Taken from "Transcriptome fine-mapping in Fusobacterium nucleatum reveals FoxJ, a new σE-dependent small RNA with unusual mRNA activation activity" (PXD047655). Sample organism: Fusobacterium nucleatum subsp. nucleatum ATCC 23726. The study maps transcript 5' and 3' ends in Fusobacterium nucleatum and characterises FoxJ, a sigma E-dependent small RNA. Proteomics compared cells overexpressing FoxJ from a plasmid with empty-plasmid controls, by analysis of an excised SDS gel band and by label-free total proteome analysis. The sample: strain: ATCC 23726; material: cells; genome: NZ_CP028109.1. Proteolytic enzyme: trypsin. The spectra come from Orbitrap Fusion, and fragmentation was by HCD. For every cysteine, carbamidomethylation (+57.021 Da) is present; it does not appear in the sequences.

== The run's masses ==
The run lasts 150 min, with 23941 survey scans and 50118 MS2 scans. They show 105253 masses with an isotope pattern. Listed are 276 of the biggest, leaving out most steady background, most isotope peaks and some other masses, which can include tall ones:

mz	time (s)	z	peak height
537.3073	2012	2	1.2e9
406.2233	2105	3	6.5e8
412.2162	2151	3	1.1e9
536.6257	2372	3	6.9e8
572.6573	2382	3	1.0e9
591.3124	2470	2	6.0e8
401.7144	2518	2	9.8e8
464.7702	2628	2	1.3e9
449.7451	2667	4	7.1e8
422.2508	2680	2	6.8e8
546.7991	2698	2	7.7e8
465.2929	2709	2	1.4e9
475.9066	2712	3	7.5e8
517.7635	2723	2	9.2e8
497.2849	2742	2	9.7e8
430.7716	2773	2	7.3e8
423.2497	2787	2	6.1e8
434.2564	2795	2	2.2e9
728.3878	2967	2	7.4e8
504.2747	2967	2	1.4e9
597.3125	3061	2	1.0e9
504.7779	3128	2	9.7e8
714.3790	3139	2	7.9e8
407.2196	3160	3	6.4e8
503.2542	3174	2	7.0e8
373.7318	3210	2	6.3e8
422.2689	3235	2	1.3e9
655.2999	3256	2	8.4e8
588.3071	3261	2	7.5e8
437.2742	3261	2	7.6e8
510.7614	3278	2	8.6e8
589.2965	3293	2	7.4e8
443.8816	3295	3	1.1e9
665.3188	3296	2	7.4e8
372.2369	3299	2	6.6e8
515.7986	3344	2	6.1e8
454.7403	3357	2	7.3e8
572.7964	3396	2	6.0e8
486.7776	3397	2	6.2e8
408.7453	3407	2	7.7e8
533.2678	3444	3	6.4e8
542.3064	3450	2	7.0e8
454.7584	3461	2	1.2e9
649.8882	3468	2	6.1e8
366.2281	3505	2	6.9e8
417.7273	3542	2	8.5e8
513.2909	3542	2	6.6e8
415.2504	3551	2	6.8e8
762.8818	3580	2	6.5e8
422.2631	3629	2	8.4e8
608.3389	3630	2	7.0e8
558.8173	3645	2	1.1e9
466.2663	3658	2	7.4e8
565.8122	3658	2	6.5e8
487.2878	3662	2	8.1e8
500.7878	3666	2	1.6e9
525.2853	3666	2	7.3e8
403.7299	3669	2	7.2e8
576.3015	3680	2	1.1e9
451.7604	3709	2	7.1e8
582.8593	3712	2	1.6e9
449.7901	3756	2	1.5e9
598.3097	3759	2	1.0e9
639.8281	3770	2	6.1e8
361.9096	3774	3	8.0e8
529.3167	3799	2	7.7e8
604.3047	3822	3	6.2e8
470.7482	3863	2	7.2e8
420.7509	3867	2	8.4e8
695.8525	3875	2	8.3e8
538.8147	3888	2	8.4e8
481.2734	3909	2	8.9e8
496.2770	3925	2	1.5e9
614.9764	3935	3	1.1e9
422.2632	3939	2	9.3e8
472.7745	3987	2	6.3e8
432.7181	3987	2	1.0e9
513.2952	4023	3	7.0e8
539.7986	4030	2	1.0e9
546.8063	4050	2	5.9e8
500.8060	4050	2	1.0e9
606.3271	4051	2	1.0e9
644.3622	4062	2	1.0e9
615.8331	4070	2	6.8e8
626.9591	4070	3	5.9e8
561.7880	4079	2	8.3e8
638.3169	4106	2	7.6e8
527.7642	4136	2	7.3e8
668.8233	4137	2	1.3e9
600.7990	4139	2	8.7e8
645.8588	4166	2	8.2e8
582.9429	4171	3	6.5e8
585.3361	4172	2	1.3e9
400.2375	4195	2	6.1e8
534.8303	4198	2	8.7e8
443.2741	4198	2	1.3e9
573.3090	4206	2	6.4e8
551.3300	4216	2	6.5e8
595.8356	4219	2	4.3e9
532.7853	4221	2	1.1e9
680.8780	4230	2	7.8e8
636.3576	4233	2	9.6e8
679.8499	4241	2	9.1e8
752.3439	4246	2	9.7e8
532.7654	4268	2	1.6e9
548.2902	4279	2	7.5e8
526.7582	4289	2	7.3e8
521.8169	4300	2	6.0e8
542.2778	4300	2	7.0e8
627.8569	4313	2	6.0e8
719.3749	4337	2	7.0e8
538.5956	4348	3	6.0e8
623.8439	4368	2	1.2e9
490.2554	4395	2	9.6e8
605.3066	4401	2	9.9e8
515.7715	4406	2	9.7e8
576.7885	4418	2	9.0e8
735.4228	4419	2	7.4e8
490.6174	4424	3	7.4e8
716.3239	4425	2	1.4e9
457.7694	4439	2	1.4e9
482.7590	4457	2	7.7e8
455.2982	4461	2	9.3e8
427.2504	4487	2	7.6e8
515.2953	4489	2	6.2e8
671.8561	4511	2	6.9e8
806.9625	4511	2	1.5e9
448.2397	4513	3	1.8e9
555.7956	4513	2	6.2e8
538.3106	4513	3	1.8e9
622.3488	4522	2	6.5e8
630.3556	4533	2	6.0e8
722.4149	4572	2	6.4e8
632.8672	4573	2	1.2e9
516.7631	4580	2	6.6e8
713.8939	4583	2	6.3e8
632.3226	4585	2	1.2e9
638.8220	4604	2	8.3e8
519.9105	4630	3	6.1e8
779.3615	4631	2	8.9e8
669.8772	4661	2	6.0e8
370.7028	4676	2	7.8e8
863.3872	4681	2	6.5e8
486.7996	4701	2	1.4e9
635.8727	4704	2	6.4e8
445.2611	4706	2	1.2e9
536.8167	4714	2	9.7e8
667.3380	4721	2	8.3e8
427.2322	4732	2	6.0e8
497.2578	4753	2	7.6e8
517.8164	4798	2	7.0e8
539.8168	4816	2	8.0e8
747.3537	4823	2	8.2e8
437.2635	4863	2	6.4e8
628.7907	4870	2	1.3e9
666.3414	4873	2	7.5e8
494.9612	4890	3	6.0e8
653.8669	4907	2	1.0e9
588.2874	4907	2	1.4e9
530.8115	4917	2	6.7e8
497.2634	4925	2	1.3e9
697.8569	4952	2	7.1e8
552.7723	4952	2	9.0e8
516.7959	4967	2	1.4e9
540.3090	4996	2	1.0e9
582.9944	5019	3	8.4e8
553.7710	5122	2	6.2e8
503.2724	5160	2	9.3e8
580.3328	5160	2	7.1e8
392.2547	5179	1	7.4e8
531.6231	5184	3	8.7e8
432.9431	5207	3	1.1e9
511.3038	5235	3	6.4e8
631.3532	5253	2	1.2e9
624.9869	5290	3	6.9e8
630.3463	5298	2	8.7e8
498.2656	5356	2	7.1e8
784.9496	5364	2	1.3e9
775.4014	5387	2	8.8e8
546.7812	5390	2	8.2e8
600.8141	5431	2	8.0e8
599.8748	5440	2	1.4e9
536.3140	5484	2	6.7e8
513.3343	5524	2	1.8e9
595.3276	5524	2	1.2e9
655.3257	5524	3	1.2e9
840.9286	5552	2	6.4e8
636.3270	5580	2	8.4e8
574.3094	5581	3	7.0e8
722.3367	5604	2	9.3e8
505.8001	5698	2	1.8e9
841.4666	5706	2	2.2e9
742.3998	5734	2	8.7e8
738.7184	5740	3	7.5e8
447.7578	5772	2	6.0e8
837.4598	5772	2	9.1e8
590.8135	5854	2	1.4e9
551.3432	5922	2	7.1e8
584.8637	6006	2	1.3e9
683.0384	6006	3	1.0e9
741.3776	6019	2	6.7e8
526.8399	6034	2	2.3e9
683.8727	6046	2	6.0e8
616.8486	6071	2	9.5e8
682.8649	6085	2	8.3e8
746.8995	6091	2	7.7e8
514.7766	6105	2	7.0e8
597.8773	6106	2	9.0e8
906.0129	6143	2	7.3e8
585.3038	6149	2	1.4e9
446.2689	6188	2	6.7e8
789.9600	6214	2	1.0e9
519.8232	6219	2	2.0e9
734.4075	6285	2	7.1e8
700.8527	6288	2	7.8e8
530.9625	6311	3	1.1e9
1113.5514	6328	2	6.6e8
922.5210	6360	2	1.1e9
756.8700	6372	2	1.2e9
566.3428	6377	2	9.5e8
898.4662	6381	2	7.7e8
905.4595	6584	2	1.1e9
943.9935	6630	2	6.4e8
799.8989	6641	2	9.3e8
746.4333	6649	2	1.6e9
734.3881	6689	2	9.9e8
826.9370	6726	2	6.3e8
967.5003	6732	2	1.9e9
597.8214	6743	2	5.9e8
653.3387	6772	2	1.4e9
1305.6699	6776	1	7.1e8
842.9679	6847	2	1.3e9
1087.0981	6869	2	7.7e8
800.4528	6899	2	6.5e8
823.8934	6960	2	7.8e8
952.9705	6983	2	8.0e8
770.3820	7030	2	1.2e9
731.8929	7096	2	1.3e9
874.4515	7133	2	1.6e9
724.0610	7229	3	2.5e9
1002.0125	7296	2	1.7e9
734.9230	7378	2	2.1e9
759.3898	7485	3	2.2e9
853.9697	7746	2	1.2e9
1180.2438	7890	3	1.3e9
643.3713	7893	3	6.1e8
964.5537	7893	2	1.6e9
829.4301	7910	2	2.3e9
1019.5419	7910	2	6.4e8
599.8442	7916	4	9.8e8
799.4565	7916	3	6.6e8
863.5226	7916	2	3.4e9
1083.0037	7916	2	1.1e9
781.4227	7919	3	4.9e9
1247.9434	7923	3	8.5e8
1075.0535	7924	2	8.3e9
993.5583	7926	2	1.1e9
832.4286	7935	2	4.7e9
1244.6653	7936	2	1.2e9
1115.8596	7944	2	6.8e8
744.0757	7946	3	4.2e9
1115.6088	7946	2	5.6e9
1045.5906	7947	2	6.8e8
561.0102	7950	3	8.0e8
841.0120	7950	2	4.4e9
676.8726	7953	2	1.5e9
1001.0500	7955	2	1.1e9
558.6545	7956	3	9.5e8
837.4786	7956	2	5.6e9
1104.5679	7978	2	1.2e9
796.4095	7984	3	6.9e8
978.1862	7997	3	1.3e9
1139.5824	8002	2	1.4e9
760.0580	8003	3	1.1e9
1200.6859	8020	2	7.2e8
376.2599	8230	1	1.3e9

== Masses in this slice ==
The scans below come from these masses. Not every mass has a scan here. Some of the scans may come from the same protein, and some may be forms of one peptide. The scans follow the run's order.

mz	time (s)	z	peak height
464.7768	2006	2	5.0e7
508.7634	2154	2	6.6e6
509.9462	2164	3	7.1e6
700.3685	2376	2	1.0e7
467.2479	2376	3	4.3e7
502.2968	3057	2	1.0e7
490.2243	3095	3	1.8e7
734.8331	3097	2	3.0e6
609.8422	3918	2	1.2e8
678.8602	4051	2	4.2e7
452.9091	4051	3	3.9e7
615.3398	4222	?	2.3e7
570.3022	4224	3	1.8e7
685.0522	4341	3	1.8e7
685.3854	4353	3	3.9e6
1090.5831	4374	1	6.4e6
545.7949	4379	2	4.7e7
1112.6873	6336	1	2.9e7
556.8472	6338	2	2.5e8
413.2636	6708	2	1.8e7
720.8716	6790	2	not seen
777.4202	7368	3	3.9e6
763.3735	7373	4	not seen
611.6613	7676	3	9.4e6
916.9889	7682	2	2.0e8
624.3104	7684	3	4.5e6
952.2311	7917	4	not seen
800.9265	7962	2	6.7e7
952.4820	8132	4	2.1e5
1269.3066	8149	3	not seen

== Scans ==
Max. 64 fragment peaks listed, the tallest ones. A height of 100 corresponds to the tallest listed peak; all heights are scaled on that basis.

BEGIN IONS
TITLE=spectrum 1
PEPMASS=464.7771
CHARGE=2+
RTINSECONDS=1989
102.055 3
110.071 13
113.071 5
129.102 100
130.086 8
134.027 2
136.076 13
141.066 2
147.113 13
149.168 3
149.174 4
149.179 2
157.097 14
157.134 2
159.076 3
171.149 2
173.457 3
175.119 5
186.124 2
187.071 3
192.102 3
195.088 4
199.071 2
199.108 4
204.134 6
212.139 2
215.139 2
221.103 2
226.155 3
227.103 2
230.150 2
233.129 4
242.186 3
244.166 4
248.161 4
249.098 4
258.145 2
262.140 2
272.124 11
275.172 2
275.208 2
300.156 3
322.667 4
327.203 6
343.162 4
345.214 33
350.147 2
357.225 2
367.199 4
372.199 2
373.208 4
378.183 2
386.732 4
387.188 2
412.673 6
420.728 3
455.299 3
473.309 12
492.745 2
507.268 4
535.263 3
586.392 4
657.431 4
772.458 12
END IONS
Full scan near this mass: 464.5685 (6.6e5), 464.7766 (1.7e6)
Peak assignments: 147.11 [y1 +K]; 248.16 [y2 +T]; 345.21 [y3 +P]; 473.31 [y4 +K]; 586.39 [y5 +I]; 657.43 [y6 +A]; 772.46 [y7 +D]; 386.73 [y7++]; 157.10 [b2 +GV]; 272.12 [b3 +D]; 343.16 [b4 +A]; 130.09 [y1-NH3]; 230.15 [y2-H2O]; 327.20 [y3-H2O]; 455.30 [y4-H2O]; 129.10 [a2]; 159.08 [DA-CO internal]; 187.07 [DA internal]; 199.11 [PT internal]; 226.16 [KP internal]; 242.19 [IK internal]; 300.16 [DAI internal]
Potential peptides:
#1 GVDAIKPTK - 0.99

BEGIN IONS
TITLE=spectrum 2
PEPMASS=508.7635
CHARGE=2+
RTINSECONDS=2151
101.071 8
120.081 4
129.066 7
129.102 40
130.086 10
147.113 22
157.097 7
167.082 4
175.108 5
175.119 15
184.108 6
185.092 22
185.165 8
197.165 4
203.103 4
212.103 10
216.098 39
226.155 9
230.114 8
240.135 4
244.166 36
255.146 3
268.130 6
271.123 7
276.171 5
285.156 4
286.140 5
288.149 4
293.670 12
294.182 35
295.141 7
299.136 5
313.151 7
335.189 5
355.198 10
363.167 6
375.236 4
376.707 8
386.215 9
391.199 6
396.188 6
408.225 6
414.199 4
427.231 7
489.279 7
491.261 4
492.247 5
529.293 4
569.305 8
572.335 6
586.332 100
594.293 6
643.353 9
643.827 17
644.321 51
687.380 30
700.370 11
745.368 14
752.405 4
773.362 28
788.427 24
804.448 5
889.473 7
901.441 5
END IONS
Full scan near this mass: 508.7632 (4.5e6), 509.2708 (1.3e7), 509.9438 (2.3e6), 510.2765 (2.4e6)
Peak assignments: 147.11 [y1 +K]; 244.17 [y2 +P]; 288.15 [b2 +MR]; 529.29 [b4 +IQ]; 644.32 [b5 +D]; 773.36 [b6 +E]; 129.10 [y1-H2O]; 130.09 [y1-NH3]; 226.16 [y2-H2O]; 355.20 [y3-H2O]; 271.12 [b2-NH3]; 745.37 [a6]; 101.07 [imm Q]
Potential peptides:
#1 MRIQDEPK - 0.99
Likely also present: GATTTPNSIR (2+, m/z 509.27): 129.07 [b2]; 175.12 [y1]; 230.11 [b3]; 375.24 [y3]; 489.28 [y4]; 586.33 [y5]; 687.38 [y6]; 788.43 [y7]; 889.47 [y8]

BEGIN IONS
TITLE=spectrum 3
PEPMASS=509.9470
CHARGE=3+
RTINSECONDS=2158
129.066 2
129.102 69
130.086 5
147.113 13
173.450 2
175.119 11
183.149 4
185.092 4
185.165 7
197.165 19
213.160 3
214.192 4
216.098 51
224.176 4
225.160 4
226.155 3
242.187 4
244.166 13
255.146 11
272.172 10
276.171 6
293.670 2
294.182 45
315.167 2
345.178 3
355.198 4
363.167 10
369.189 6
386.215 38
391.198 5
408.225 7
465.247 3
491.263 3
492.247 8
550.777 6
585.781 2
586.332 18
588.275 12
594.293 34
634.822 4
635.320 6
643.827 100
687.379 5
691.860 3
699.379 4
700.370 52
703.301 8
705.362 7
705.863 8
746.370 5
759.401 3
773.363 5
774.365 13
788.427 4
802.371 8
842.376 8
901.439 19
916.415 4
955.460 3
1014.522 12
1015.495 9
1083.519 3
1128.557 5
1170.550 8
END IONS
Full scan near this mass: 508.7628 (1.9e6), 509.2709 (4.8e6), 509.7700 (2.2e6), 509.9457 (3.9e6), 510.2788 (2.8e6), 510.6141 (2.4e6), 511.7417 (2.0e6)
Peak assignments: 175.12 [y1 +R]; 272.17 [y2 +P]; 386.22 [y3 +N]; 588.28 [y5 +SD]; 703.30 [y6 +D]; 550.78 [y10++]; 594.29 [y11++ +S]; 643.83 [y12++ +V]; 700.37 [y13++ +I]; 242.19 [b2 +KI]; 255.15 [y2-NH3]; 369.19 [y3-NH3]; 842.38 [y7-NH3]; 955.46 [y8-NH3]; 1083.52 [y10-NH3]; 1170.55 [y11-NH3]; 585.78 [y11-NH3++]; 634.82 [y12-H2O++]; 635.32 [y12-NH3++]; 691.86 [y13-NH3++]; 224.18 [b2-H2O]; 225.16 [b2-NH3]; 214.19 [a2]; 129.07 [GA internal]; 185.17 [IV-CO internal]; 213.16 [IV internal]; 216.10 [SGA internal]; 315.17 [VSGA internal]
Potential peptides:
#1 KIVSGAIRDSDNPR - 0.99

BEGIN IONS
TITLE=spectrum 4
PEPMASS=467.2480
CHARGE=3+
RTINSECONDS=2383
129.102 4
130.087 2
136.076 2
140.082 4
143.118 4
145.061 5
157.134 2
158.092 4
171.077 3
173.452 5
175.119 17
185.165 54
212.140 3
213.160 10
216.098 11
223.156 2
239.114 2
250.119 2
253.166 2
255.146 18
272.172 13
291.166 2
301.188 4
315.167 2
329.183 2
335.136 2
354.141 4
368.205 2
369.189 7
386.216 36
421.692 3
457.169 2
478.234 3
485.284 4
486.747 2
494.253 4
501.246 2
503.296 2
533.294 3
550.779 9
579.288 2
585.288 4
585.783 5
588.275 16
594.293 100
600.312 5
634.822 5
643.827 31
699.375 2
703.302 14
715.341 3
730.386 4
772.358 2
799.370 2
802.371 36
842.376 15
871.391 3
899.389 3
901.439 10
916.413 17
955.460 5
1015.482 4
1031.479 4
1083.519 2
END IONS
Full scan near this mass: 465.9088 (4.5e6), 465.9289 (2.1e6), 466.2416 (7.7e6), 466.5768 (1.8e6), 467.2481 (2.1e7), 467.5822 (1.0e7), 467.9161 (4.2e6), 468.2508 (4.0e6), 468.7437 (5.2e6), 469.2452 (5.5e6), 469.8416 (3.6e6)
Compared with scan 3, the neutral mass is about 128.10 Da lighter. The peaks in common include that scan's y1, y2, y3, y5, y6, y10++, y11++ and y12++.
Peak assignments: 175.12 [y1 +R]; 272.17 [y2 +P]; 386.22 [y3 +N]; 501.25 [y4 +D]; 588.28 [y5 +S]; 703.30 [y6 +D]; 486.75 [y8++ +IR]; 550.78 [y10++ +GA]; 594.29 [y11++ +S]; 643.83 [y12++ +V]; 213.16 [b2 +IV]; 158.09 [y1-NH3]; 255.15 [y2-NH3]; 368.21 [y3-H2O]; 369.19 [y3-NH3]; 842.38 [y7-NH3]; 421.69 [y7-NH3++]; 955.46 [y8-NH3]; 478.23 [y8-NH3++]; 1083.52 [y10-NH3]; 585.29 [y11-H2O++]; 585.78 [y11-NH3++]; 634.82 [y12-H2O++]; 185.17 [a2]; 145.06 [SG internal]; 216.10 [SGA internal]; 315.17 [VSGA internal]; 329.18 [SGAI internal]
Potential peptides:
#1 IVSGAIRDSDNPR - 0.99

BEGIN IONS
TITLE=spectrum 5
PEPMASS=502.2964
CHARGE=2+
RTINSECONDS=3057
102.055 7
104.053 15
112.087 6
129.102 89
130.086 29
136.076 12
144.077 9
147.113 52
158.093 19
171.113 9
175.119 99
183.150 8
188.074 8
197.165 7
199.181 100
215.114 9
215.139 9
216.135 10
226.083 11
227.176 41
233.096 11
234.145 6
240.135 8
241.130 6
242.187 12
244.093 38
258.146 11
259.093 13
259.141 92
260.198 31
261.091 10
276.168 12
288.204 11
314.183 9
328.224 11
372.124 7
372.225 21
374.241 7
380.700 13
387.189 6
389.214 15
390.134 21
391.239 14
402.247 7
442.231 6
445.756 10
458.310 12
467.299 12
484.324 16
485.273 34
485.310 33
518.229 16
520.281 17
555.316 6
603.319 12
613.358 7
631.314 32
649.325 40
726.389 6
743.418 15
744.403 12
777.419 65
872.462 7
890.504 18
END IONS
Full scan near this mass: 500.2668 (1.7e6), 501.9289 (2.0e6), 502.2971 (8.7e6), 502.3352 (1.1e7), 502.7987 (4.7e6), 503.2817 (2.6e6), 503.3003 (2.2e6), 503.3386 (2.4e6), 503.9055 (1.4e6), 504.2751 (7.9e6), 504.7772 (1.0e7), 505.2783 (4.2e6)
Peak assignments: 147.11 [y1 +K]; 260.20 [y2 +I]; 391.24 [y3 +M]; 520.28 [y4 +E]; 649.33 [y5 +E]; 777.42 [y6 +K]; 389.21 [y6++]; 890.50 [y7 +L]; 445.76 [y7++]; 227.18 [b2 +LL]; 613.36 [b5 +KEE]; 744.40 [b6 +M]; 129.10 [y1-H2O]; 130.09 [y1-NH3]; 242.19 [y2-H2O]; 631.31 [y5-H2O]; 380.70 [y6-NH3++]; 234.15 [b4-NH3++]; 726.39 [b6-H2O]; 199.18 [a2]; 372.12 [EEM-H2O internal]; 387.19 [KEE internal]; 390.13 [EEM internal]; 518.23 [KEEM internal]; 102.06 [imm E]; 104.05 [imm M]
Potential peptides:
#1 LLKEEMIK - 0.99

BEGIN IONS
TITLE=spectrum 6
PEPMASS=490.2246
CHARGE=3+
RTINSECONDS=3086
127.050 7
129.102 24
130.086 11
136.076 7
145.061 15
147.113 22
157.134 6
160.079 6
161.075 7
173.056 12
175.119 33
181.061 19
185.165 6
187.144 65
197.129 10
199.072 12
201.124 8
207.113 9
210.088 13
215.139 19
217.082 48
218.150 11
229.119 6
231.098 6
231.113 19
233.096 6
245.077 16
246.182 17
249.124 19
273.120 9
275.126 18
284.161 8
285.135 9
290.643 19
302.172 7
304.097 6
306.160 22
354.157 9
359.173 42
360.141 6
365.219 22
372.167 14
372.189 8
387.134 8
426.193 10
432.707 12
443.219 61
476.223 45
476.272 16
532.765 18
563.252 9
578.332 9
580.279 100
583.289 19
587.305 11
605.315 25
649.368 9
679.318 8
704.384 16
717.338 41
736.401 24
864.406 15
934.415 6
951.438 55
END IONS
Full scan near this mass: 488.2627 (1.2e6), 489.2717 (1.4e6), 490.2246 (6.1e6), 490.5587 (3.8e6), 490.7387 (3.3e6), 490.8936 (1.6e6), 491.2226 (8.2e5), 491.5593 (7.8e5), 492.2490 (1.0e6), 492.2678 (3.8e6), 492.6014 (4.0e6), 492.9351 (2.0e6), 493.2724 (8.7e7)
Peak assignments: 175.12 [y1 +R]; 306.16 [y2 +M]; 443.22 [y3 +H]; 580.28 [y4 +H]; 290.64 [y4++]; 717.34 [y5 +H]; 359.17 [y5++]; 864.41 [y6 +F]; 432.71 [y6++]; 951.44 [y7 +S]; 476.22 [y7++]; 532.77 [y8++ +I]; 583.29 [y9++ +T]; 173.06 [b2 +DG]; 304.10 [b3 +M]; 426.19 [y3-NH3]; 563.25 [y4-NH3]; 934.42 [y7-NH3]; 387.13 [b4-H2O]; 145.06 [a2]; 187.14 [TI-CO internal]; 197.13 [TI-H2O internal]; 201.12 [IS internal]; 215.14 [TI internal]; 233.10 [MT internal]; 275.13 [HH internal]; 284.16 [TIS-H2O internal]; 285.14 [FH internal]; 302.17 [TIS internal]; 354.16 [SFH-H2O internal]; 372.17 [SFH internal]
Potential peptides:
#1 DGMTISFHHHMR - 0.99
Likely also present: DESANVFAK (2+, m/z 490.74): 147.11 [y1]; 218.15 [y2]; 245.08 [b2]; 365.22 [y3]; 578.33 [y5]; 649.37 [y6]; 736.40 [y7]

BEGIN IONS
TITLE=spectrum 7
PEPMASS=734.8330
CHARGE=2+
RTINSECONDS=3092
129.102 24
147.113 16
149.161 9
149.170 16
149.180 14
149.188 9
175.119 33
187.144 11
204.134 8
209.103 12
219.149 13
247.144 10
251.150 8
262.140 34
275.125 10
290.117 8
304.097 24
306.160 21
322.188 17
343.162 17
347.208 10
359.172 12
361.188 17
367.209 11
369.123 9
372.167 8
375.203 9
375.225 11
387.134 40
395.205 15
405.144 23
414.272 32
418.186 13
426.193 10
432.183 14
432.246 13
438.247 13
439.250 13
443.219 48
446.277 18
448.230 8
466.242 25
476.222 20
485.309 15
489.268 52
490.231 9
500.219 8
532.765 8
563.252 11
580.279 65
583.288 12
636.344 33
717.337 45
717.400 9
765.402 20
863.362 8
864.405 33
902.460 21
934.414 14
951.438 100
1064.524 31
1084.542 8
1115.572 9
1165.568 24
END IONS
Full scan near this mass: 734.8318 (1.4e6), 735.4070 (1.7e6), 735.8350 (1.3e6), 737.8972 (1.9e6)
Same neutral mass as scan 6, in a different charge state and at about the same time. The peaks in common include scan 6's y3, y4, y5, y6, y7, y7++, y8++ and y9++.
Peak assignments: 175.12 [y1 +R]; 306.16 [y2 +M]; 443.22 [y3 +H]; 580.28 [y4 +H]; 717.34 [y5 +H]; 864.41 [y6 +F]; 951.44 [y7 +S]; 476.22 [y7++]; 1064.52 [y8 +I]; 532.77 [y8++]; 1165.57 [y9 +T]; 583.29 [y9++]; 304.10 [b3 +DGM]; 405.14 [b4 +T]; 426.19 [y3-NH3]; 563.25 [y4-NH3]; 934.41 [y7-NH3]; 387.13 [b4-H2O]; 500.22 [b5-H2O]; 275.13 [HH internal]; 290.12 [GMT internal]; 372.17 [SFH internal]
Potential peptides:
#1 DGMTISFHHHMR - 0.99
Likely also present: CGTGHGVGHILNVHEGPHGIR (3+, m/z 735.37): 765.40 [y7]; 863.36 [b9]; 902.46 [y8]; 1115.57 [y10]

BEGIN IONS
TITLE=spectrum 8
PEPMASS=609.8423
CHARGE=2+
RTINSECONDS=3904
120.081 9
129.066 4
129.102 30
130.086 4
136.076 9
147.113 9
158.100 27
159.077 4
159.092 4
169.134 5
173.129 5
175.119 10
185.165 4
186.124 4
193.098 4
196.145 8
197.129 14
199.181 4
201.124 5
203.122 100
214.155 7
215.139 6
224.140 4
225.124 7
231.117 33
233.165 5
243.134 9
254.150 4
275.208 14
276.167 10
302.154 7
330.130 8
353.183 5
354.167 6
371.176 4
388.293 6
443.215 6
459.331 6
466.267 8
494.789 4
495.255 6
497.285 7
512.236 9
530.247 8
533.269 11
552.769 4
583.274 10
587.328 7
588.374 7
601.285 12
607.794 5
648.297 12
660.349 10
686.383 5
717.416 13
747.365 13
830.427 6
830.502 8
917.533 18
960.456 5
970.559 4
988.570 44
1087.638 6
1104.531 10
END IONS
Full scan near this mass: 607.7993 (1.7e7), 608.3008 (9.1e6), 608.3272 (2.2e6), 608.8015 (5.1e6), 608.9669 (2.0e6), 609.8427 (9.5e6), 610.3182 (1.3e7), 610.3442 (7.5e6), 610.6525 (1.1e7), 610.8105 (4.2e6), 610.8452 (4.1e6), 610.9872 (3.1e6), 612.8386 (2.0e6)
Peak assignments: 147.11 [y1 +K]; 275.21 [y2 +K]; 388.29 [y3 +I]; 459.33 [y4 +A]; 588.37 [y5 +E]; 717.42 [y6 +E]; 830.50 [y7 +I]; 917.53 [y8 +S]; 988.57 [y9 +A]; 494.79 [y9++]; 1087.64 [y10 +V]; 231.12 [b2 +MV]; 302.15 [b3 +A]; 129.10 [y1-H2O]; 130.09 [y1-NH3]; 970.56 [y9-H2O]; 371.18 [b4-H2O]; 203.12 [a2]; 159.08 [AS internal]; 173.13 [SI-CO internal]; 201.12 [SI internal]; 215.14 [IE-CO internal]; 225.12 [IE-H2O internal]; 243.13 [IE internal]; 330.13 [EEA internal]; 443.22 [IEEA internal]
Potential peptides:
#1 MVASIEEAIKK - 0.99

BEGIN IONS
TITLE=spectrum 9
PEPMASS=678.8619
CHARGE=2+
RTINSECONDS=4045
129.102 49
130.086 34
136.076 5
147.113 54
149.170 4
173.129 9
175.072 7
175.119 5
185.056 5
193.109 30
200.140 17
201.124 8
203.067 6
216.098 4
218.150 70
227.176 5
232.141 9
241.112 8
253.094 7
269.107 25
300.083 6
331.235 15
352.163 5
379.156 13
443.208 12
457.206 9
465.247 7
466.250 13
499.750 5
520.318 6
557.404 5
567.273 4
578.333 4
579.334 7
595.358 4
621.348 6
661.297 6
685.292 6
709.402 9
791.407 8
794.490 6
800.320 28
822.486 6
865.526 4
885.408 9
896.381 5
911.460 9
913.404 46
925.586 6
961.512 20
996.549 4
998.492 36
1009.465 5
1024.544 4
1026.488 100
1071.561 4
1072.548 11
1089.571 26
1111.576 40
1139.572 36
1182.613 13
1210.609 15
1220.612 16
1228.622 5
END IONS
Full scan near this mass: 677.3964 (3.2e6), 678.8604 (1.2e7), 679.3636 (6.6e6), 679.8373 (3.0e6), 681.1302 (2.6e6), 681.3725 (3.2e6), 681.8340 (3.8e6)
Peak assignments: 147.11 [y1 +K]; 218.15 [y2 +A]; 331.24 [y3 +I]; 557.40 [y5 +LL]; 925.59 [y8 +PRD]; 520.32 [y9++ +N]; 621.35 [y11++ +SD]; 203.07 [b2 +DS]; 685.29 [b6]; 800.32 [b7 +D]; 913.40 [b8 +L]; 457.21 [b8++]; 1026.49 [b9 +L]; 1139.57 [b10 +I]; 1210.61 [b11 +A]; 129.10 [y1-H2O]; 130.09 [y1-NH3]; 200.14 [y2-H2O]; 201.12 [y2-NH3]; 185.06 [b2-H2O]; 300.08 [b3-H2O]; 896.38 [b8-NH3]; 1009.47 [b9-NH3]; 175.07 [a2]; 885.41 [a8]; 998.49 [a9]; 1111.58 [a10]; 1182.61 [a11]; 227.18 [LL internal]; 595.36 [PRDLL internal]
Potential peptides:
#1 DSDNPRDLLIAK - 0.99
Likely also present: HMQGLLPYGEGR (2+, m/z 679.34): 175.12 [y1]; 232.14 [y2]; 269.11 [b2]; 567.27 [b5]; 791.41 [y7]; 961.51 [y9]; 1089.57 [y10]; 1220.61 [y11]

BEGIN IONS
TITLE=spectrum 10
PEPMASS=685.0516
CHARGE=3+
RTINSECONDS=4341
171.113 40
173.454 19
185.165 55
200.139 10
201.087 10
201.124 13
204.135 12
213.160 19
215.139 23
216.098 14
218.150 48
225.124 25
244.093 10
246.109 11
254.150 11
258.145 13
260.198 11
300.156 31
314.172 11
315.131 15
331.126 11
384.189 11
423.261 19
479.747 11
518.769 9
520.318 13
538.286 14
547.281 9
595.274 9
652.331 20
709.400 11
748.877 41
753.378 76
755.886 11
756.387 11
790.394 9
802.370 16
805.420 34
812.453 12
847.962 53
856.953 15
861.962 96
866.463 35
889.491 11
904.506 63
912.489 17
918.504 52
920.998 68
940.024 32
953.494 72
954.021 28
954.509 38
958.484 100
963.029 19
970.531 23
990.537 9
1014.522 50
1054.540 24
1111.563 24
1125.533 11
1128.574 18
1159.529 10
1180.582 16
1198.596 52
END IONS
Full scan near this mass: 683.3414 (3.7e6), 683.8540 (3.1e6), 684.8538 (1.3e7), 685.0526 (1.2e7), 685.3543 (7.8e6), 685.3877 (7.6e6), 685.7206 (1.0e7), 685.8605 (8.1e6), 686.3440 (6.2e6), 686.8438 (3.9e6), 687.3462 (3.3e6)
Against scan 4, this peptide measures about 653.41 Da heavier. Shared peaks include that scan's b2. Shifted by that mass, divided by the ion's charge: scan 4's y11++ to 921.00 (y17++ here), y12++ to 970.53 (y18++ here).
Peak assignments: 218.15 [y2 +AK]; 520.32 [y9++]; 921.00 [y17++]; 970.53 [y18++ +V]; 213.16 [b2 +IV]; 1014.52 [b10]; 1128.57 [b11 +N]; 748.88 [b14++ +PRD]; 805.42 [b15++ +L]; 861.96 [b16++ +L]; 918.50 [b17++ +I]; 954.02 [b18++ +A]; 200.14 [y2-H2O]; 201.12 [y2-NH3]; 912.49 [y17-NH3++]; 185.17 [a2]; 216.10 [SGA internal]
Potential peptides:
#1 IVSGAIRDSDNPRDLLIAK - 0.99
Likely also present: GISGTSLTNDYIK (2+, m/z 684.86): 171.11 [b2]; 258.15 [b3]; 260.20 [y2]; 423.26 [y3]; 538.29 [y4]; 652.33 [y5]; 753.38 [y6]; 866.46 [y7]; 953.49 [y8]; 1054.54 [y9]; 1111.56 [y10]; 1198.60 [y11]

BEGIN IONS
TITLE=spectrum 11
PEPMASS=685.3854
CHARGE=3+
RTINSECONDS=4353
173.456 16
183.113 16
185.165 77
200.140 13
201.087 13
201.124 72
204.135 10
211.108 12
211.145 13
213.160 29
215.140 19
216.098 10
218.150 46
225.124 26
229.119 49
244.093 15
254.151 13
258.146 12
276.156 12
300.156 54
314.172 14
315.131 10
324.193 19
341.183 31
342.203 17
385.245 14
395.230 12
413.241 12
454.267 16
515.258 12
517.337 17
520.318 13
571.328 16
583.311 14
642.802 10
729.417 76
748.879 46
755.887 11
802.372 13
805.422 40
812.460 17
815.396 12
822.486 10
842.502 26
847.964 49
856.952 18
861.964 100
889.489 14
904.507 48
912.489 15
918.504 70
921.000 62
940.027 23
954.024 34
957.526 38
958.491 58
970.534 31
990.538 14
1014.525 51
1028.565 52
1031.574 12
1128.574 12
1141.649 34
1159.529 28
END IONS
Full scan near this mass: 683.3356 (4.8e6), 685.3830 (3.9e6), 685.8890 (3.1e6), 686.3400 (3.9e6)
Peak assignments: 218.15 [y2 +AK]; 520.32 [y9++]; 921.00 [y17++]; 970.53 [y18++ +V]; 213.16 [b2 +IV]; 812.46 [b8]; 1014.53 [b10 +SD]; 1128.57 [b11 +N]; 748.88 [b14++ +PRD]; 805.42 [b15++ +L]; 861.96 [b16++ +L]; 918.50 [b17++ +I]; 954.02 [b18++ +A]; 200.14 [y2-H2O]; 201.12 [y2-NH3]; 912.49 [y17-NH3++]; 185.17 [a2]; 216.10 [SGA internal]; 229.12 [DL internal]; 342.20 [DLL internal]
Potential peptides:
#1 IVSGAIRDSDNPRDLLIAK as its M+1 isotope - 0.99

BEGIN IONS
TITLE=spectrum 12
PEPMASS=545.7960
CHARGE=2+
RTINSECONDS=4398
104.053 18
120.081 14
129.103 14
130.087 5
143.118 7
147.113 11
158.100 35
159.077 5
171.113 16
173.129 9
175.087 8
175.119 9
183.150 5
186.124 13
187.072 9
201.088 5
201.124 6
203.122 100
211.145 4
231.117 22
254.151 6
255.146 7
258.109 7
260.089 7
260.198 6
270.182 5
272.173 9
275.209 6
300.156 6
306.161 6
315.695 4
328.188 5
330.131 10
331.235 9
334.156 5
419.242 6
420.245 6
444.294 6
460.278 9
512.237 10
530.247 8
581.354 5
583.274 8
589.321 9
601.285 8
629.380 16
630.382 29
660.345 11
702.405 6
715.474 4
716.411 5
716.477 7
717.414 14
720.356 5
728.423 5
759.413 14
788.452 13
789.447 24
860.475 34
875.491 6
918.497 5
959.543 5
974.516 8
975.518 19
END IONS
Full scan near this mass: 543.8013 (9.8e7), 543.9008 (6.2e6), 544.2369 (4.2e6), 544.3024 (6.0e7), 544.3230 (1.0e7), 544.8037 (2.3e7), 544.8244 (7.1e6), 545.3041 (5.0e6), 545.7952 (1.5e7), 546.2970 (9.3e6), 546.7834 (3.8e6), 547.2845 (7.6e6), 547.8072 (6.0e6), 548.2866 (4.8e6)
Compared with scan 8, this peptide measures about 128.09 Da lighter. Shared peaks include that scan's b2 and y1. Moved by the same mass: scan 8's y3 to 260.20 (y2 here), y4 to 331.24 (y3 here), y5 to 460.28 (y4 here), y6 to 589.32 (y5 here), y7 to 702.41 (y6 here).
Peak assignments: 147.11 [y1 +K]; 260.20 [y2 +I]; 331.24 [y3 +A]; 460.28 [y4 +E]; 589.32 [y5 +E]; 702.41 [y6 +I]; 860.48 [y8 +AS]; 959.54 [y9 +V]; 231.12 [b2 +MV]; 129.10 [y1-H2O]; 130.09 [y1-NH3]; 203.12 [a2]; 330.13 [EEA internal]; 104.05 [imm M]
Potential peptides:
#1 MVASIEEAIK - 0.99

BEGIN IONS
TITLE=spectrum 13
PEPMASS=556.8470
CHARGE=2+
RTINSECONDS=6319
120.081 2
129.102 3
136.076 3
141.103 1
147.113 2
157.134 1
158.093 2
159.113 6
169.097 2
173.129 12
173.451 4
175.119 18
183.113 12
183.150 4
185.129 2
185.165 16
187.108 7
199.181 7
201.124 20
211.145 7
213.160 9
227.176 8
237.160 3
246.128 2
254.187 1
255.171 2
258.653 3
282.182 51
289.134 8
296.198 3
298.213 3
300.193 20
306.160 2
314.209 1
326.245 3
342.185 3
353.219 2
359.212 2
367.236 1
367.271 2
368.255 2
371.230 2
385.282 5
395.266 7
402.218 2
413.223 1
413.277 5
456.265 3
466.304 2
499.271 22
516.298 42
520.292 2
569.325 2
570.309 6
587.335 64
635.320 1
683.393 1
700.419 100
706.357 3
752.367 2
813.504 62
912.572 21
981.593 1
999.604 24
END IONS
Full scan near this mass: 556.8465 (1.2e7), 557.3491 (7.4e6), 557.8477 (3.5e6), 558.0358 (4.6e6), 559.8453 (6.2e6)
Peak assignments: 175.12 [y1 +R]; 306.16 [y2 +M]; 516.30 [y4 +PL]; 587.34 [y5 +A]; 700.42 [y6 +L]; 813.50 [y7 +I]; 912.57 [y8 +V]; 999.60 [y9 +S]; 201.12 [b2 +IS]; 300.19 [b3 +V]; 413.28 [b4 +I]; 158.09 [y1-NH3]; 289.13 [y2-NH3]; 402.22 [y3-NH3]; 499.27 [y4-NH3]; 570.31 [y5-NH3]; 683.39 [y6-NH3]; 981.59 [y9-H2O]; 183.11 [b2-H2O]; 282.18 [b3-H2O]; 395.27 [b4-H2O]; 173.13 [a2]; 385.28 [a4]; 141.10 [AP-CO internal]; 157.13 [LA-CO internal]; 159.11 [SV-CO internal]; 169.10 [AP internal]; 183.15 [PL-CO internal]; 185.13 [LA internal]; 185.17 [VI-CO internal]; 187.11 [SV internal]; 199.18 [IL-CO internal]; 211.15 [PL internal]; 213.16 [VI internal]; 227.18 [IL internal]; 298.21 [ILA internal]; 326.25 [VIL internal]; 342.19 [PLM internal]; 413.22 [APLM internal]
Potential peptides:
#1 ISVILAPLMR - 0.99

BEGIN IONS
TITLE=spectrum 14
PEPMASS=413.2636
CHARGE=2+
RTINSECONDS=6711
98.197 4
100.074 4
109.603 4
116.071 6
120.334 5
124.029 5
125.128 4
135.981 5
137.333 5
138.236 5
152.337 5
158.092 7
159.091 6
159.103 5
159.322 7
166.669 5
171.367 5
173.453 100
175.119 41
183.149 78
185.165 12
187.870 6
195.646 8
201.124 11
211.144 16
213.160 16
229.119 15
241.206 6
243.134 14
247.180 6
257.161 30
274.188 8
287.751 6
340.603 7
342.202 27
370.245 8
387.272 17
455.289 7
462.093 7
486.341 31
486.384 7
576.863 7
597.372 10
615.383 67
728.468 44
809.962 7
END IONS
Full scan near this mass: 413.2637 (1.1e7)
Peak assignments: none made
Potential peptides: none found

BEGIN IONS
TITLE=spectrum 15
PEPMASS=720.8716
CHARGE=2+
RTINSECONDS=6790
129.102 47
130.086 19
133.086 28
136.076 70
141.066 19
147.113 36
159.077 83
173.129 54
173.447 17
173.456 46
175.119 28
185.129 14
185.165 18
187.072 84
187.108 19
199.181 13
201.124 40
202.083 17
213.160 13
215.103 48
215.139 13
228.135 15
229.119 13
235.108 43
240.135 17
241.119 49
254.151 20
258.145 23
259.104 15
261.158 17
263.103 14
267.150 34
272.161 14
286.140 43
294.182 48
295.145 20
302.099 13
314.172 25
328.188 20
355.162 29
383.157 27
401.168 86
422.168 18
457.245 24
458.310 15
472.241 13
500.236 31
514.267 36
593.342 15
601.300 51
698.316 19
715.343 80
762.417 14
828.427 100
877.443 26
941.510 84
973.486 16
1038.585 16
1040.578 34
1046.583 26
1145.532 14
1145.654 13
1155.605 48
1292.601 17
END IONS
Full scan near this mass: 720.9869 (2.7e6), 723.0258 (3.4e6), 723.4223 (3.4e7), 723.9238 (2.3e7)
Peak assignments: 147.11 [y1 +K]; 294.18 [y2 +F]; 457.25 [y3 +Y]; 514.27 [y4 +G]; 601.30 [y5 +S]; 715.34 [y6 +N]; 828.43 [y7 +I]; 941.51 [y8 +I]; 1040.58 [y9 +V]; 1155.61 [y10 +D]; 187.07 [b2 +N[Deamidated]A]; 286.14 [b3 +V]; 401.17 [b4 +D]; 500.24 [b5 +V]; 129.10 [y1-H2O]; 130.09 [y1-NH3]; 698.32 [y6-NH3]; 383.16 [b4-H2O]; 159.08 [a2]; 258.15 [a3]; 472.24 [a5]; 185.17 [VI-CO internal]; 187.11 [VD-CO internal]; 202.08 [NS internal]; 213.16 [VI internal]; 215.10 [VD internal]; 228.14 [IN internal]; 259.10 [NSG internal]; 314.17 [VDV internal]; 328.19 [DVI internal]; 422.17 [NSGY internal]; 136.08 [imm Y]
Potential peptides:
#1 N[Deamidated]AVDVIINSGYFK - 0.98

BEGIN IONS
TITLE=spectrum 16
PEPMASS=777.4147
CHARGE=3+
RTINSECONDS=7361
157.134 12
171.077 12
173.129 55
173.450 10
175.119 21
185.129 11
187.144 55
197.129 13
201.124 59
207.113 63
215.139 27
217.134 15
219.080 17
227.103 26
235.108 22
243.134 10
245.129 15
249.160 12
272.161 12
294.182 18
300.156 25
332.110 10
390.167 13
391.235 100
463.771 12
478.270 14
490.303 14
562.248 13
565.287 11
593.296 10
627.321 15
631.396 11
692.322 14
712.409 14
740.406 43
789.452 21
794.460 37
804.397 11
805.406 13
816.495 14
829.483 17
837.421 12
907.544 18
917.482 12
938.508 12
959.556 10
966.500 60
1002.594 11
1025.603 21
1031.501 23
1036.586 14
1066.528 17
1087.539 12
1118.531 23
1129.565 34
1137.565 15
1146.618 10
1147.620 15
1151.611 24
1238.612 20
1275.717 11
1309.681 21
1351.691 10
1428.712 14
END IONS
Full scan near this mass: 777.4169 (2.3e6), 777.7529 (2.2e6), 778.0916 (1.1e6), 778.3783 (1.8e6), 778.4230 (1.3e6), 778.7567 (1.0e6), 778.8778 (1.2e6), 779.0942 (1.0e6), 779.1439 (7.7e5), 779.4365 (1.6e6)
Peak assignments: 294.18 [y2 +FK]; 391.24 [y3 +P]; 490.30 [y4 +V]; 789.45 [y7 +GEL]; 959.56 [y9 +GI]; 627.32 [b6]; 740.41 [b7 +I]; 966.50 [b9 +PE]; 1129.57 [b10 +Y]; 565.29 [b10++]; 1428.71 [b13 +LEG]; 712.41 [a7]; 938.51 [a9]; 300.16 [LEG internal]; 390.17 [PEY internal]
Potential peptides:
#1 NAVGREIPEYLEGIGELVPFK - 0.90

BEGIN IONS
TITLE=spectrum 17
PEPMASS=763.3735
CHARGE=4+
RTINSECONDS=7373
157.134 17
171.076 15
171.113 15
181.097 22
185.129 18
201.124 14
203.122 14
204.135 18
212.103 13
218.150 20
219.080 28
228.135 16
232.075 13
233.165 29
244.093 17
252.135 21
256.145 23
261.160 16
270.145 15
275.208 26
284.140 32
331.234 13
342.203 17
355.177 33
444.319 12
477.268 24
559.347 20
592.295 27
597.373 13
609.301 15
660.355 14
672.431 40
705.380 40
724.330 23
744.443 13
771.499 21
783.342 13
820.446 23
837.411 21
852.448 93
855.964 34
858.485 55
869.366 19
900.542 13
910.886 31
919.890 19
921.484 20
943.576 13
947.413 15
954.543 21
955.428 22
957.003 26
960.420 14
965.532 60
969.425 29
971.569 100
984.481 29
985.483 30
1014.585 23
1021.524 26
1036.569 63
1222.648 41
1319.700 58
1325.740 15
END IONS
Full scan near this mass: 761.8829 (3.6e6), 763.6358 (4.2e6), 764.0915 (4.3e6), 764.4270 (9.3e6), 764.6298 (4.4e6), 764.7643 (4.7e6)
Peak assignments: 218.15 [y2 +AK]; 331.23 [y3 +I]; 444.32 [y4 +I]; 559.35 [y5 +D]; 672.43 [y6 +L]; 771.50 [y7 +V]; 900.54 [y8 +E]; 1014.59 [y9 +N]; 783.34 [b13++]; 869.37 [b15++ +GD]; 919.89 [b16++ +T]; 969.43 [b17++ +V]; 201.12 [y2-NH3]; 910.89 [b16-H2O++]; 960.42 [b17-H2O++]
Potential peptides:
#1 DGMTISFHHHMRN[Deamidated]GDTVVNEVLDIIAK - 0.75

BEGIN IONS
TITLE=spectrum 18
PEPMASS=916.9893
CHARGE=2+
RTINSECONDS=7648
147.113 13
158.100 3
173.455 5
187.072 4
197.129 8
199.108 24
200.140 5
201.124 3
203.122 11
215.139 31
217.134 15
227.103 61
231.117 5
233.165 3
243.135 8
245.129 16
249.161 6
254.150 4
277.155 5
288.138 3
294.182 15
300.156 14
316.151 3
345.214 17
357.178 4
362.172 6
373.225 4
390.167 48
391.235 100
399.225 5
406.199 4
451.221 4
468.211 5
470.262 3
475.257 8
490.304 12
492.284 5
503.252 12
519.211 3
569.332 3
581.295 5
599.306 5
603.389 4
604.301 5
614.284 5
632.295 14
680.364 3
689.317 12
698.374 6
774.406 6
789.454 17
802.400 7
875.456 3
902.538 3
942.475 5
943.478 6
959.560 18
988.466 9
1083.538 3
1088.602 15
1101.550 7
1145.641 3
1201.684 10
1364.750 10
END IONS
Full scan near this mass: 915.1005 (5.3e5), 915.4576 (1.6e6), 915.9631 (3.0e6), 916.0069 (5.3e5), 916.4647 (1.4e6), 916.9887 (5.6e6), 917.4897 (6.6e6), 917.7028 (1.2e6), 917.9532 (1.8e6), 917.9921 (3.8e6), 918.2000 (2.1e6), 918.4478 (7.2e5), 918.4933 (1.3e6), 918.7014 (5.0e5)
Against scan 16, the neutral mass is about 497.26 Da lighter. Recurring here: that scan's y2, y3, y4, y7 and y9. Moved by the same mass: that scan's b10 to 632.30 (b5 here).
Peak assignments: 147.11 [y1 +K]; 294.18 [y2 +F]; 391.24 [y3 +P]; 490.30 [y4 +V]; 603.39 [y5 +L]; 789.45 [y7 +GE]; 902.54 [y8 +I]; 959.56 [y9 +G]; 1088.60 [y10 +E]; 1201.68 [y11 +L]; 1364.75 [y12 +Y]; 243.14 [b2 +EI]; 632.30 [b5 +PEY]; 1101.55 [b10]; 277.16 [y2-NH3]; 373.23 [y3-H2O]; 451.22 [b4-H2O]; 614.28 [b5-H2O]; 1083.54 [b10-H2O]; 215.14 [a2]; 604.30 [a5]; 187.07 [EG internal]; 197.13 [VP internal]; 199.11 [PE-CO internal]; 217.13 [PF-CO internal]; 227.10 [PE internal]; 245.13 [PF internal]; 300.16 [LEG internal]; 357.18 [EGIG internal]; 390.17 [PEY internal]; 399.23 [GELV internal]; 406.20 [EYL internal]; 503.25 [IPEY internal]; 689.32 [PEYLEG internal]
Potential peptides:
#1 EIPEYLEGIGELVPFK - 0.99

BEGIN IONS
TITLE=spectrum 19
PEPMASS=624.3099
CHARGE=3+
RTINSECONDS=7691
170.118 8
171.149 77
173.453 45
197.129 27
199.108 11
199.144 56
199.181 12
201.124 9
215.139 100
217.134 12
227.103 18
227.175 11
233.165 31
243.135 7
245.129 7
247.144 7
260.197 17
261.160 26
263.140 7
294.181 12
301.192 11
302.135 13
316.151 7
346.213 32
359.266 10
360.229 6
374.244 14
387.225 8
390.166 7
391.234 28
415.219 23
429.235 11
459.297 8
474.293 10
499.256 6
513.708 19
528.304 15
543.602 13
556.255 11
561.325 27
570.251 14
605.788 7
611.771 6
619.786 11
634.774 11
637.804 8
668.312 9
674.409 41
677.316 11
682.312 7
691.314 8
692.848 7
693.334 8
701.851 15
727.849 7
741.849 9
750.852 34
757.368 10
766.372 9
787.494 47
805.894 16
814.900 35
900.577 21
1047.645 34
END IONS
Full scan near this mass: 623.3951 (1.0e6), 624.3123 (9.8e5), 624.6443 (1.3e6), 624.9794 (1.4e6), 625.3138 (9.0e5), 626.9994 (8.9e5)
Peak assignments: 294.18 [y2 +FK]; 391.23 [y3 +P]; 701.85 [y12++]; 766.37 [y13++ +E]; 814.90 [y14++ +P]; 543.60 [y14+++]; 243.14 [b2 +EI]; 692.85 [y12-H2O++]; 693.33 [y12-NH3++]; 757.37 [y13-H2O++]; 805.89 [y14-H2O++]; 215.14 [a2]; 390.17 [PEY internal]
Potential peptides:
#1 EIPEYLEGIGELVPFK plus a calcium ion in place of two protons (+37.947 Da), site not determined - 0.35

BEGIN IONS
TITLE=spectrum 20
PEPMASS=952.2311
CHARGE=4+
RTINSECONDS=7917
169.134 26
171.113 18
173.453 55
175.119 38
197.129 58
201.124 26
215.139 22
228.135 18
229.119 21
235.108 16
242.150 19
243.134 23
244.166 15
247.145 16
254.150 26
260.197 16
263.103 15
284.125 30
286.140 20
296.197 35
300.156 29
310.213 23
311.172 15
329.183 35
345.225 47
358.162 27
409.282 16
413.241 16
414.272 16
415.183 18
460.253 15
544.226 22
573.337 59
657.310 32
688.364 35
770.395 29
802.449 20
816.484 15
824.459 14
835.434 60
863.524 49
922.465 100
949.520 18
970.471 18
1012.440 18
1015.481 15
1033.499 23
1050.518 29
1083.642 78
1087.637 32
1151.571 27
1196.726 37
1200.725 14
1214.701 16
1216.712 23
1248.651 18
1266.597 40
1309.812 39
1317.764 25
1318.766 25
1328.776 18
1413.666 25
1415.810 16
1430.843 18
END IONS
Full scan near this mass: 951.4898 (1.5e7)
Peak assignments: 175.12 [y1 +R]; 345.23 [y3 +AV]; 460.25 [y4 +D]; 573.34 [y5 +L]; 688.36 [y6 +D]; 835.43 [y7 +F]; 922.47 [y8 +S]; 1050.52 [y9 +Q]; 1151.57 [y10 +T]; 1266.60 [y11 +D]; 1413.67 [y12 +F]; 329.18 [b4]; 1033.50 [y9-NH3]; 254.15 [b3-H2O]; 311.17 [b4-H2O]; 244.17 [a3]; 228.14 [GLG internal]; 286.14 [DAV internal]; 300.16 [EGL internal]; 415.18 [DLDA internal]
Potential peptides:
#1 ASLGLGGITSQLVSLHEEGLMDALFDTQSFDLDAVR - 0.90

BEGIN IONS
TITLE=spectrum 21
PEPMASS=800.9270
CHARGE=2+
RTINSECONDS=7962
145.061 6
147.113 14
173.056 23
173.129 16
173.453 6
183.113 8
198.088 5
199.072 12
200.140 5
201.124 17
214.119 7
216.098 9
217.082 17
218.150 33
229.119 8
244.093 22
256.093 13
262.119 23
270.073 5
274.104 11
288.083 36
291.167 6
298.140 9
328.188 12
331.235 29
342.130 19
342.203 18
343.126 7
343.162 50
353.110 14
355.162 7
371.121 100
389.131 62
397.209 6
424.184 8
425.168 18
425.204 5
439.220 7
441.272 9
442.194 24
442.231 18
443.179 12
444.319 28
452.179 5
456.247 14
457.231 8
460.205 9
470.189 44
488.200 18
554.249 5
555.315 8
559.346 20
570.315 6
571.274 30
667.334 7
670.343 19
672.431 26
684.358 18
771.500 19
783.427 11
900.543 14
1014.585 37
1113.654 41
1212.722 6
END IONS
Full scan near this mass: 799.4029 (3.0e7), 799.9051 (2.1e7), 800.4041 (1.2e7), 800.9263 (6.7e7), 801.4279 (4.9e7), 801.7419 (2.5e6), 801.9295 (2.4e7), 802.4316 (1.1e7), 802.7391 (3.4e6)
Peak assignments: 147.11 [y1 +K]; 218.15 [y2 +A]; 331.24 [y3 +I]; 444.32 [y4 +I]; 559.35 [y5 +D]; 672.43 [y6 +L]; 771.50 [y7 +V]; 900.54 [y8 +E]; 1014.59 [y9 +N]; 1113.65 [y10 +V]; 1212.72 [y11 +V]; 173.06 [b2 +N[Deamidated]G]; 288.08 [b3 +D]; 389.13 [b4 +T]; 488.20 [b5 +V]; 200.14 [y2-H2O]; 201.12 [y2-NH3]; 270.07 [b3-H2O]; 371.12 [b4-H2O]; 470.19 [b5-H2O]; 145.06 [a2]; 460.21 [a5]; 199.07 [DT-H2O internal]; 214.12 [VN internal]; 216.10 [NE-CO internal]; 217.08 [DT internal]; 229.12 [EV internal]; 244.09 [NE internal]; 256.09 [GDT-H2O internal]; 274.10 [GDT internal]; 328.19 [VLD internal]; 342.20 [EVL internal]; 343.16 [VNE internal]; 441.27 [VLDI internal]; 442.23 [VVNE internal]; 456.25 [NEVL internal]; 457.23 [EVLD internal]
Potential peptides:
#1 N[Deamidated]GDTVVNEVLDIIAK - 0.99

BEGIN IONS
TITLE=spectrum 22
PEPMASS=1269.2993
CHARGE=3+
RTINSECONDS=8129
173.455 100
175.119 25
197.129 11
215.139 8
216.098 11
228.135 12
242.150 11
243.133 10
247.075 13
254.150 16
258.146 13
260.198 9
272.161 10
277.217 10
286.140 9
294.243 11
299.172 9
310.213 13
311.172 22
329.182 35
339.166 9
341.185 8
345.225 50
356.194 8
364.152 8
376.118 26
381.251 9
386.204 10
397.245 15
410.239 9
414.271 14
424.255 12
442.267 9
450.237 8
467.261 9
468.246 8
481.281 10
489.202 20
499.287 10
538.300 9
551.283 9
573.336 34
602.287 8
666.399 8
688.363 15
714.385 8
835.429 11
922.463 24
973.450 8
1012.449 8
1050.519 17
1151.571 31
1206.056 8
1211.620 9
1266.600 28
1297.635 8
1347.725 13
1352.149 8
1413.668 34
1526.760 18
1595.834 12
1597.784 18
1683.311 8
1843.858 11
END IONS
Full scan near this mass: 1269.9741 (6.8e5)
Same neutral mass as scan 20, at another charge, but 4 min later. Shared peaks include scan 20's y5, y6, y7, y8, y9, y10, y11 and y12.
Peak assignments: 175.12 [y1 +R]; 345.23 [y3 +AV]; 573.34 [y5 +LD]; 688.36 [y6 +D]; 835.43 [y7 +F]; 922.46 [y8 +S]; 1050.52 [y9 +Q]; 1151.57 [y10 +T]; 1266.60 [y11 +D]; 1413.67 [y12 +F]; 1526.76 [y13 +L]; 1597.78 [y14 +A]; 1843.86 [y16 +MD]; 272.16 [b3 +ASL]; 329.18 [b4 +G]; 442.27 [b5 +L]; 499.29 [b6 +G]; 254.15 [b3-H2O]; 311.17 [b4-H2O]; 424.26 [b5-H2O]; 481.28 [b6-H2O]; 538.30 [b7-H2O]; 414.27 [a5]; 197.13 [IT-H2O internal]; 215.14 [IT internal]; 216.10 [SQ internal]; 228.14 [GLG internal]; 242.15 [QL internal]; 247.08 [MD internal]; 258.15 [SLG internal]; 286.14 [DAV internal]; 364.15 [FDT internal]
Potential peptides:
#1 ASLGLGGITSQLVSLHEEGLMDALFDTQSFDLDAVR - 0.90

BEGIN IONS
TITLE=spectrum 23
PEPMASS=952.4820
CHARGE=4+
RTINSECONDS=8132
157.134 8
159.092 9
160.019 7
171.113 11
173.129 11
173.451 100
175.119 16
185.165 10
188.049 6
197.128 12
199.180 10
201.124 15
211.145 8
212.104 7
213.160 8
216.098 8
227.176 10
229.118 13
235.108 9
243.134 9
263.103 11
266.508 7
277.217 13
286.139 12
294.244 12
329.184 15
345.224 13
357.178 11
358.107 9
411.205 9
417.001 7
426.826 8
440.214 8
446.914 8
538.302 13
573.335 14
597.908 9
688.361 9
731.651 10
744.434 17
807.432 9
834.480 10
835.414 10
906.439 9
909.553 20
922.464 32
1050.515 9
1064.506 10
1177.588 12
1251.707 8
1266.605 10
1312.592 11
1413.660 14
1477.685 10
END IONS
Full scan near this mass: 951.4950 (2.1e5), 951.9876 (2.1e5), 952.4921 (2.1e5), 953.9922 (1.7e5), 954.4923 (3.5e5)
Peak assignments: 175.12 [y1 +R]; 345.22 [y3 +AV]; 573.34 [y5 +LD]; 688.36 [y6 +D]; 922.46 [y8 +SF]; 1050.52 [y9 +Q]; 1266.61 [y11 +DT]; 1413.66 [y12 +F]; 329.18 [b4]; 538.30 [b7-H2O]; 286.14 [DAV internal]
Potential peptides:
#1 ASLGLGGITSQLVSLHEEGLMDALFDTQSFDLDAVR as its M+1 isotope - 0.90

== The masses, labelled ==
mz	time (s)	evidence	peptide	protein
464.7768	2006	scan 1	GVDAIKPTK	citF
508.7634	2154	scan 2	MRIQDEPK	citF
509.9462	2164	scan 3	KIVSGAIRDSDNPR	citF
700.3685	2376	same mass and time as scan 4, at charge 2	IVSGAIRDSDNPR	citF
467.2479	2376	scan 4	IVSGAIRDSDNPR	citF
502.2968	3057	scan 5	LLKEEMIK	citF
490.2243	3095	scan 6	DGMTISFHHHMR	citF
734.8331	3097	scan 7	DGMTISFHHHMR	citF
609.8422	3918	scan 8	MVASIEEAIKK	citF
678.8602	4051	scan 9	DSDNPRDLLIAK	citF
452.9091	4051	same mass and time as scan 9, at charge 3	DSDNPRDLLIAK	citF
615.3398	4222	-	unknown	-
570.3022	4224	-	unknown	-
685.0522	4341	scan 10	IVSGAIRDSDNPRDLLIAK	citF
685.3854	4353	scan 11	IVSGAIRDSDNPRDLLIAK as its M+1 isotope	citF
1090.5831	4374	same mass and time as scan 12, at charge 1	MVASIEEAIK	citF
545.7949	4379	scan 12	MVASIEEAIK	citF
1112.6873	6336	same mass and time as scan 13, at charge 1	ISVILAPLMR	citF
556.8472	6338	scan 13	ISVILAPLMR	citF
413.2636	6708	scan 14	unknown	-
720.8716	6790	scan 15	N[Deamidated]AVDVIINSGYFK	citF
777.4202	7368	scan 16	NAVGREIPEYLEGIGELVPFK	citF
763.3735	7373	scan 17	DGMTISFHHHMRN[Deamidated]GDTVVNEVLDIIAK (uncertain)	citF, if the peptide is right
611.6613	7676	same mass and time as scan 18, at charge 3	EIPEYLEGIGELVPFK	citF
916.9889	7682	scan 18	EIPEYLEGIGELVPFK	citF
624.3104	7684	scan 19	EIPEYLEGIGELVPFK plus a calcium ion in place of two protons (+37.947 Da), site not determined (only a guess)	citF, if the peptide is right
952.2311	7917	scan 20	ASLGLGGITSQLVSLHEEGLMDALFDTQSFDLDAVR	citF
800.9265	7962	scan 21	N[Deamidated]GDTVVNEVLDIIAK	citF
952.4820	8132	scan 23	ASLGLGGITSQLVSLHEEGLMDALFDTQSFDLDAVR as its M+1 isotope	citF
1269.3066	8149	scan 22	ASLGLGGITSQLVSLHEEGLMDALFDTQSFDLDAVR	citF

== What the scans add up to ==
- Scans 1, 2, 3, 4, 5, 6, 7, 8, 9, 10, 11, 12, 13, 15, 16, 18, 20, 21, 22 and 23: 16 peptides of Citrate lyase alpha chain (citF, D5RB15). These scans cover residues 6-35, 44-62, 67-93, 243-275, 294-301, 306-341 and 412-421 of its 516 residues. Scans 17 and 19 may belong here too.